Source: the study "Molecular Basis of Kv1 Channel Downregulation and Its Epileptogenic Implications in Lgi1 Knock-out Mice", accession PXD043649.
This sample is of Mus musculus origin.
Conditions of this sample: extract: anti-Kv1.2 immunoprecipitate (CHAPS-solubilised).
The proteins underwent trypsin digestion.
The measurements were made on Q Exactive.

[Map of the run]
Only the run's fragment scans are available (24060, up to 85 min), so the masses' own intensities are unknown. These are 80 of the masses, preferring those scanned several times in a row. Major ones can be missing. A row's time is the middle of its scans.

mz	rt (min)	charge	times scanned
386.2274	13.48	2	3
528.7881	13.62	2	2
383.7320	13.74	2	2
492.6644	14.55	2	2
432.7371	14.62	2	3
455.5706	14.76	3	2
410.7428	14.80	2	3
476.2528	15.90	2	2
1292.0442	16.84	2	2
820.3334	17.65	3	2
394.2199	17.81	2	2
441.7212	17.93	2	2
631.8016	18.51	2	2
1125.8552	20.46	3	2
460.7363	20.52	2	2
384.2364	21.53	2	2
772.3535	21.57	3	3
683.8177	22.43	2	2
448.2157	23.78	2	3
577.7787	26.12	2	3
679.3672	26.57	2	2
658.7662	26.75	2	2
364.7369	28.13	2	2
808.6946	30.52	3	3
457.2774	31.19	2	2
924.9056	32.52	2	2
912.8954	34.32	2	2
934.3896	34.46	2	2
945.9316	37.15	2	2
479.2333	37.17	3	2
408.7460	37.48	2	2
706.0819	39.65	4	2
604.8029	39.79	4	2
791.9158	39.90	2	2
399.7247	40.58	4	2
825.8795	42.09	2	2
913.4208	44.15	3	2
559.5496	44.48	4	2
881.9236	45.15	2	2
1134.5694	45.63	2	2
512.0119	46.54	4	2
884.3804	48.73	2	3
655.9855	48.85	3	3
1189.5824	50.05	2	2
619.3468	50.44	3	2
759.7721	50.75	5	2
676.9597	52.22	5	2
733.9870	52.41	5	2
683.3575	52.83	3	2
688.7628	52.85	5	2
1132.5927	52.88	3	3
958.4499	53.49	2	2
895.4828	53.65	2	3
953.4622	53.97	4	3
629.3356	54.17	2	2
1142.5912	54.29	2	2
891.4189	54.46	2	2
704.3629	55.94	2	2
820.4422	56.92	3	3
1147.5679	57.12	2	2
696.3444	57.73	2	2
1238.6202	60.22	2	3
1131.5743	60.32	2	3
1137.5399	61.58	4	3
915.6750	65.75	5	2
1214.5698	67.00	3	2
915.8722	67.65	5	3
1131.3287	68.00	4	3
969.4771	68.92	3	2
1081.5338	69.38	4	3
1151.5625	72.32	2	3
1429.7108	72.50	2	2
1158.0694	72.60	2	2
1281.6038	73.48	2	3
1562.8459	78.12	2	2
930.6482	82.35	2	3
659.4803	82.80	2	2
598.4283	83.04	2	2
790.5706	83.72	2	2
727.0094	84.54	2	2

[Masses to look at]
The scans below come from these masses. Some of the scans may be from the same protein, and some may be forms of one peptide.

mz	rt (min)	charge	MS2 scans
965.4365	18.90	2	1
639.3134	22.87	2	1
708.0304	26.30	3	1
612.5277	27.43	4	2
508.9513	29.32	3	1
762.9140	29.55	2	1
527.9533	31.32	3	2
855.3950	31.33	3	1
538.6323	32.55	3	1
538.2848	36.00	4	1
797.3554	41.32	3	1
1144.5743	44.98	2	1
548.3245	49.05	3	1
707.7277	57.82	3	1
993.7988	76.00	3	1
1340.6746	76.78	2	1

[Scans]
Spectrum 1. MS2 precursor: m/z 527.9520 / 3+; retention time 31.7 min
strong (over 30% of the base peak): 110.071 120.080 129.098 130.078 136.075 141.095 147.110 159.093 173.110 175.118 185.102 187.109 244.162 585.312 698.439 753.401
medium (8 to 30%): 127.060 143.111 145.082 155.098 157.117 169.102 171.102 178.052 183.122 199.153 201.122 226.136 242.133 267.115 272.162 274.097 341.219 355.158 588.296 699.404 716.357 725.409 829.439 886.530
What it could be: {"ERIWPALQSQEPK": "99%"}
Source protein: Serine/threonine-protein kinase WNK2 (Wnk2, Q3UH66)
Ions assigned: y1 = 147.110, y2 = 244.162, y3^2+ = 187.109, y5 = 588.296, y6 = 716.357, y7 = 829.439, b4 = 585.312, b6 = 753.401, y4-18^2+ = 242.133, a6 = 725.409, internal-QEP = 355.158, immonium W = 159.093

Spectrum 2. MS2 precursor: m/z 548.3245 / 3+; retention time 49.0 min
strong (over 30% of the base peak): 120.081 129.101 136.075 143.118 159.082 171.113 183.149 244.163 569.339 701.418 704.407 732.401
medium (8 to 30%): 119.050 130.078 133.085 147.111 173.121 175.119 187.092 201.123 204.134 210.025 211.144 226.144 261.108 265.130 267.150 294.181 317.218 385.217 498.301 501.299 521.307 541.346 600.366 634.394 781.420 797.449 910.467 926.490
What it could be: {"RLDLAYPLTVGSIPK": "99%"}
Source protein: E3 ubiquitin-protein ligase DTX1 (Dtx1, Q61010)
Ions assigned: y1 = 147.111, y2 = 244.163, y5 = 501.299, y6 = 600.366, y7 = 701.418, b3 = 385.217, b4 = 498.301, b5 = 569.339, b6 = 732.401, y1-18 = 129.101, a5 = 541.346, a6 = 704.407, internal-PL-28 = 183.149, internal-TV = 201.123, internal-PL = 211.144, immonium Y = 136.075

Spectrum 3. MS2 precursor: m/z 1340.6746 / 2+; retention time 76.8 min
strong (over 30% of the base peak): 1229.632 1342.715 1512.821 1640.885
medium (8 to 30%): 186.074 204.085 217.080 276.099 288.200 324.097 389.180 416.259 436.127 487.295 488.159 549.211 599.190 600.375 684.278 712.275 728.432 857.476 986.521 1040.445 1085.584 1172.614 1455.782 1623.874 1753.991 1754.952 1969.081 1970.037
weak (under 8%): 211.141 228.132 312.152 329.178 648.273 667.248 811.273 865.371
What it could be: {"YC(+57.02)M(+15.99)QLSQIQGLIGSVEEQLAQLR": "99%"}
Source protein: Keratin, type I cytoskeletal 16 (KRT16, P08779, Homo sapiens) (or a close relative), a common contaminant
Ions assigned: y2 = 288.200, y3 = 416.259, y4 = 487.295, y5 = 600.375, y6 = 728.432, y7 = 857.476, y8 = 986.521, y9 = 1085.584, y10 = 1172.614, y11 = 1229.632, y12 = 1342.715, y13 = 1455.782, y14 = 1512.821, y15 = 1640.885, y16 = 1753.991, y18 = 1969.081, b2 = 324.097, b4 = 599.190, b5 = 712.275, b8 = 1040.445, y15-17 = 1623.874, b5-64 = 648.273, a5 = 684.278, internal-M(+15.99)Q = 276.099, internal-QLS = 329.178, internal-M(+15.99)QL = 389.180, internal-C(+57.02)M(+15.99)Q = 436.127, internal-C(+57.02)M(+15.99)QL = 549.211

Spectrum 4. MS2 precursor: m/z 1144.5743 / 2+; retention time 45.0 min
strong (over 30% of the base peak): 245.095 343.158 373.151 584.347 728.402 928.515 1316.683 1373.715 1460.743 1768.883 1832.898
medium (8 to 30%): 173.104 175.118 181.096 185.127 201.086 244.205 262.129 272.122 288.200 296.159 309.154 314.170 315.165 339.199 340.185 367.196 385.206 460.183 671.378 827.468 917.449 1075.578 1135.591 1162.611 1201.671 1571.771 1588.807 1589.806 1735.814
What it could be: {"EALAAPM(+15.99)QSGPGSFTVGSPAQLR": "99%"}
Source protein: Serine/threonine-protein kinase WNK2 (Wnk2, Q3UH66)
Ions assigned: y1 = 175.118, y2 = 288.200, y5 = 584.347, y6 = 671.378, y7 = 728.402, y8 = 827.468, y9 = 928.515, y10 = 1075.578, y11 = 1162.611, y13 = 1316.683, y14 = 1373.715, y15 = 1460.743, y16 = 1588.807, y17 = 1735.814, y18 = 1832.898, b2 = 201.086, b3 = 314.170, b4 = 385.206, y16-17 = 1571.771, y18-64 = 1768.883, b3-18 = 296.159, b4-18 = 367.196, internal-AL = 185.127, internal-PM(+15.99) = 245.095, internal-PM(+15.99)Q = 373.151, internal-PM(+15.99)QS = 460.183, y16 13C = 1589.806

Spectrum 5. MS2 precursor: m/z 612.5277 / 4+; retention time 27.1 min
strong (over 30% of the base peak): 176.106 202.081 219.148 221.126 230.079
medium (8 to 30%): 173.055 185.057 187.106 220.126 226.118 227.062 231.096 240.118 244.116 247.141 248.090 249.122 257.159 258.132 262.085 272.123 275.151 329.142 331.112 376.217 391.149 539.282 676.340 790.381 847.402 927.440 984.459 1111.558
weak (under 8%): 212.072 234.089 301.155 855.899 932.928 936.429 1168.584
What it could be: {"(+57.02)-GDVFTC(+57.02)SVM(+15.99)HEALHNHYTQK": "20%", "GD(+57.02)VFTC(+57.02)SVM(+15.99)HEALHNHYTQK": "10%"}
Ions assigned under the best match: y3 = 376.217, y4 = 539.282, y5 = 676.340, y5^3+ = 226.118, y6 = 790.381, y7 = 927.440, y9 = 1111.558, y14^2+ = 855.899, b2 = 230.079, b3 = 329.142, y2-18 = 257.159, a2 = 202.081

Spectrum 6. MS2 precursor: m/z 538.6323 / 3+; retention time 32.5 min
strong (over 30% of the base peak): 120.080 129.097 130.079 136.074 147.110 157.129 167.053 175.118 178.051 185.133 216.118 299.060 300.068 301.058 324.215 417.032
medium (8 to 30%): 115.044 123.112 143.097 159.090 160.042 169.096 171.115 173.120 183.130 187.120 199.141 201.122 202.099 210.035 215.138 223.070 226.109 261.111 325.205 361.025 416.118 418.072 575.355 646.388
What it could be: no peptide assigned

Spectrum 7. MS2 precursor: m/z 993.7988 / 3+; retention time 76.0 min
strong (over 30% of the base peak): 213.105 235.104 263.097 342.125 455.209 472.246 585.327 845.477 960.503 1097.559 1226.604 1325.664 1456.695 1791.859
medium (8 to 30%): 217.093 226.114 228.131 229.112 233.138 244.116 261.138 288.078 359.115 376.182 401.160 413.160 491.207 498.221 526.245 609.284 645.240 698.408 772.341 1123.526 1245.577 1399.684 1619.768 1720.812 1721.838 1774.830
What it could be: {"FDLDGDAPDEIATYMVEHDFILPAER": "99%"}
Source protein: Serine/threonine-protein kinase WNK2 (Wnk2, Q3UH66)
Ions assigned: y4 = 472.246, y5 = 585.327, y6 = 698.408, y7 = 845.477, y8 = 960.503, y9 = 1097.559, y10 = 1226.604, y11 = 1325.664, y12 = 1456.695, y13 = 1619.768, y14 = 1720.812, y15 = 1791.859, y19^2+ = 1123.526, b2 = 263.097, b3 = 376.182, b4 = 491.207, y15-17 = 1774.830, b6-18 = 645.240, a2 = 235.104, internal-DGD = 288.078, internal-PDE = 342.125, internal-DGDA = 359.115, internal-DLDG = 401.160, internal-APDE = 413.160, internal-PDEI = 455.209, internal-PDEIA = 526.245

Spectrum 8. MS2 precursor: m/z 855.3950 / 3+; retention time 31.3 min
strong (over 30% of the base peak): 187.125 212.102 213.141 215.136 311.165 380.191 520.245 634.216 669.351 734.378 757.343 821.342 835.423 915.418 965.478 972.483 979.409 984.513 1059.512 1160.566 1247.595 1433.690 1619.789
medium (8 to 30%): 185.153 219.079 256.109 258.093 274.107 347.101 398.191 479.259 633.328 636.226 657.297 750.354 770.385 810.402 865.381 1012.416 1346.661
What it could be: {"TLLYQEHVPTSSASAGTPM(+15.99)EASDR": "60%"}
Source protein: Serine/threonine-protein kinase WNK2 (Wnk2, Q3UH66), if the peptide is right
Ions assigned: y7 = 821.342, y9 = 979.409, b2 = 215.136, b8 = 984.513, y7-64 = 757.343, y9-64 = 915.418

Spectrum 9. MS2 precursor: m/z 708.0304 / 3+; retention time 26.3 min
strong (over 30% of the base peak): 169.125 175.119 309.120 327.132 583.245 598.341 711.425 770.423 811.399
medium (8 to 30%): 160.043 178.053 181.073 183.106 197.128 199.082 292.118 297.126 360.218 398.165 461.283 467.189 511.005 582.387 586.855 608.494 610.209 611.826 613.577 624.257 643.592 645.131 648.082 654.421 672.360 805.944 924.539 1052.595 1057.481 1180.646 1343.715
What it could be: {"(-17.03)-QSQANAPVYQQNVLHTGKR": "99%"}
Source protein: Serine/threonine-protein kinase WNK2 (Wnk2, Q3UH66)
Ions assigned: y1 = 175.119, y4 = 461.283, y5 = 598.341, y6 = 711.425, y8 = 924.539, y9 = 1052.595, y10 = 1180.646, y11 = 1343.715, y11^2+ = 672.360, y13^2+ = 770.423, y14^2+ = 805.944, b3 = 327.132, b4 = 398.165, b6 = 583.245, b3-18 = 309.120, internal-PV = 197.128

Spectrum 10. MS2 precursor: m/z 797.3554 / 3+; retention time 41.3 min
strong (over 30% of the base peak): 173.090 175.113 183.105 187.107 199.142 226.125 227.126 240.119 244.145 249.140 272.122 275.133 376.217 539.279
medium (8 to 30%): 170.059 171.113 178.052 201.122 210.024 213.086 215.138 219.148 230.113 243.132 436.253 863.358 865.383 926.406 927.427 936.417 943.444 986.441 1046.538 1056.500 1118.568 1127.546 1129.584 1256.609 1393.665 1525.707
What it could be: {"GDVFTC(+57.02)SVMHEALH(+15.99)NHYTQK": "20%", "GDVFTC(+57.02)SVMHEALHNH(+15.99)YTQK": "20%"}
Ions assigned under the best match: y3 = 376.217, y4 = 539.279, y7 = 943.444, y9 = 1127.546, y10 = 1256.609, y11 = 1393.665, y16^2+ = 986.441, b3 = 272.122, b16^2+ = 926.406

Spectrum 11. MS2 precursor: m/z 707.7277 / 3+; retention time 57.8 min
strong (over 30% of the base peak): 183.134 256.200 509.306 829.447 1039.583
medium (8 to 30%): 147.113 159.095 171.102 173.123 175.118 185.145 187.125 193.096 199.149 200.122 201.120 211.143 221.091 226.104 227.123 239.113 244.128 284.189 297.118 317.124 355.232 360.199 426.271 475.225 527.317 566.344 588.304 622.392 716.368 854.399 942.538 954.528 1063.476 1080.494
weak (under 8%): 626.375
What it could be: {"(+57.02)-IIAATIENAQPILQIDNAR": "75%"}
Source protein: Keratin, type I cytoskeletal 16 (KRT16, P08779, Homo sapiens) (or a close relative), a common contaminant, if the peptide is right
Ions assigned: y1 = 175.118, y3 = 360.199, y4 = 475.225, y5 = 588.304, y6 = 716.368, y7 = 829.447, y8 = 942.538, y9 = 1039.583, b3 = 355.232, b4 = 426.271, b5 = 527.317, b9 = 954.528, b5-18 = 509.306, b6-18 = 622.392, a2 = 256.200, internal-PI = 211.143, internal-AAT = 244.128

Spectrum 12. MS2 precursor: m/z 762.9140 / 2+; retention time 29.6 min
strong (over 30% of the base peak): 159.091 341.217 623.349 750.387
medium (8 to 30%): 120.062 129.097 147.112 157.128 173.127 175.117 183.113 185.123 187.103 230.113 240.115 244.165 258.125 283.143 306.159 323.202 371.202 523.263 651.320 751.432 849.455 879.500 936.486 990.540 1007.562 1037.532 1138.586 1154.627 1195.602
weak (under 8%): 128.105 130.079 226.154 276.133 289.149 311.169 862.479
What it could be: {"LAWFQQKPGQPPK": "99%"}
Ions assigned: y1 = 147.112, y2 = 244.165, y3 = 341.217, y6 = 623.349, y8 = 879.500, y9 = 1007.562, y10 = 1154.627, y2-18 = 226.154, y8-17 = 862.479, y9-17 = 990.540, internal-AW = 258.125, internal-FQ = 276.133, immonium W = 159.091
Probably co-isolated: VTQGTTSVVQSFNR [z=2] - y1 = 175.117, y4 = 523.263, y5 = 651.320, y6 = 750.387, y7 = 849.455, y8 = 936.486, y9 = 1037.532, y10 = 1138.586, y11 = 1195.602

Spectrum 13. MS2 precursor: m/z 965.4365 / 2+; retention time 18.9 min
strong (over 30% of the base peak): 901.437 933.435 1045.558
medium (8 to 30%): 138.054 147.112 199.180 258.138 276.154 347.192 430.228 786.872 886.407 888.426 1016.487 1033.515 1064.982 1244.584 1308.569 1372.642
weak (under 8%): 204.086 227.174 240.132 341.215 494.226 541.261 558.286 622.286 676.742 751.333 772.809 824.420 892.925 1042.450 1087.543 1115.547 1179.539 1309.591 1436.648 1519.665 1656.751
What it could be: {"ILNEM(+15.99)RDQYEQM(+15.99)AEK": "99%"}
Source protein: Keratin, type I cytoskeletal 16 (KRT16, P08779, Homo sapiens) (or a close relative), a common contaminant
Ions assigned: y1 = 147.112, y2 = 276.154, y3 = 347.192, y4 = 494.226, y5 = 622.286, y6 = 751.333, y8 = 1042.450, b2 = 227.174, b3 = 341.215, b7 = 888.426, b8 = 1016.487, b9 = 1179.539, b10 = 1308.569, b11 = 1436.648, y4-64 = 430.228, y5-64 = 558.286, b7-64 = 824.420, b9-64 = 1115.547, b10-64 = 1244.584, b11-64 = 1372.642, a2 = 199.180, precursor-64^2+ = 933.435

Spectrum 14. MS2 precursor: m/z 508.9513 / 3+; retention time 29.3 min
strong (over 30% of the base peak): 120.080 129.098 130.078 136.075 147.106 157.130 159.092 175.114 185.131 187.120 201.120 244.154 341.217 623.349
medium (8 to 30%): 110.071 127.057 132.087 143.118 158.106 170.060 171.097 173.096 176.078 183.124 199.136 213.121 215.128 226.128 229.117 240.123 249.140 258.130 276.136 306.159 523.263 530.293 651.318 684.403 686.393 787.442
What it could be: {"LAWFQQKPGQPPK": "90%"}
Ions assigned: y3 = 341.217, y6 = 623.349, b2 = 185.131, immonium F = 120.080, immonium W = 159.092

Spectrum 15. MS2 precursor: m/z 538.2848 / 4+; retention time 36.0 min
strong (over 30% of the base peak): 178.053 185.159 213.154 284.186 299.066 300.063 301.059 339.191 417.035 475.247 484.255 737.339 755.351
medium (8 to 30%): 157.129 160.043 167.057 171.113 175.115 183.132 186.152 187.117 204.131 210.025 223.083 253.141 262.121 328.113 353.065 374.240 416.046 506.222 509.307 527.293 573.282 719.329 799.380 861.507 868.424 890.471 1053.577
What it could be: no peptide assigned

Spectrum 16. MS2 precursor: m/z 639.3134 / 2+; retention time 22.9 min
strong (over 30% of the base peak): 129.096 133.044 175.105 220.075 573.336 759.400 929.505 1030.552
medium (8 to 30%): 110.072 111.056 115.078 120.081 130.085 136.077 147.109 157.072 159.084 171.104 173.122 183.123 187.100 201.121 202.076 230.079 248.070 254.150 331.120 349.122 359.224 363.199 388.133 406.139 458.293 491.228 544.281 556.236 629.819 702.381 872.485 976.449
What it could be: {"C(+57.02)STGLGEPISTR": "99%"}
Source protein: Serine/threonine-protein kinase WNK2 (Wnk2, Q3UH66)
Ions assigned: y3 = 363.199, y5 = 573.336, y6 = 702.381, y7 = 759.400, y8 = 872.485, y9 = 929.505, y10 = 1030.552, b2 = 248.070, b4 = 406.139, b4-18 = 388.133, a1 = 133.044, a2 = 220.075

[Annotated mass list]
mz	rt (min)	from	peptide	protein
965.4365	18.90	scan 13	ILNEM(+15.99)RDQYEQM(+15.99)AEK	KRT16 of Homo sapiens (or a close relative), a contaminant
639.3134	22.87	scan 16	C(+57.02)STGLGEPISTR	Wnk2
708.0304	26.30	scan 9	(-17.03)-QSQANAPVYQQNVLHTGKR	Wnk2
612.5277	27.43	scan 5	(+57.02)-GDVFTC(+57.02)SVM(+15.99)HEALHNHYTQK (only a guess)	-
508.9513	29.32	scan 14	LAWFQQKPGQPPK	-
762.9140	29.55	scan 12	LAWFQQKPGQPPK	-
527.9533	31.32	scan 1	ERIWPALQSQEPK	Wnk2
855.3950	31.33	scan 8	TLLYQEHVPTSSASAGTPM(+15.99)EASDR (uncertain)	Wnk2, if the peptide is right
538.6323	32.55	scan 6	not assigned	-
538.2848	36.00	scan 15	not assigned	-
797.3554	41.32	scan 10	GDVFTC(+57.02)SVMHEALH(+15.99)NHYTQK (only a guess)	-
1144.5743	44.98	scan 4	EALAAPM(+15.99)QSGPGSFTVGSPAQLR	Wnk2
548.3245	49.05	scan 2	RLDLAYPLTVGSIPK	Dtx1
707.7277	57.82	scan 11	(+57.02)-IIAATIENAQPILQIDNAR (uncertain)	KRT16 of Homo sapiens (or a close relative), a contaminant, if the peptide is right
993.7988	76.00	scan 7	FDLDGDAPDEIATYMVEHDFILPAER	Wnk2
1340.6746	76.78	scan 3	YC(+57.02)M(+15.99)QLSQIQGLIGSVEEQLAQLR	KRT16 of Homo sapiens (or a close relative), a contaminant

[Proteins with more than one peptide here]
- Scans 1, 4, 7, 9 and 16: 5 peptides of Serine/threonine-protein kinase WNK2 (Wnk2, Q3UH66). These scans cover residues 544-556, 1166-1191, 1241-1259, 1411-1422 and 1644-1666 of its 2149 residues. Scan 8 may belong here too.
- Scans 3 and 13: 2 peptides of Keratin, type I cytoskeletal 16 (KRT16, P08779, Homo sapiens), a common contaminant. These scans cover residues 285-299 and 368-390 of its 473 residues. Scan 11 may belong here too.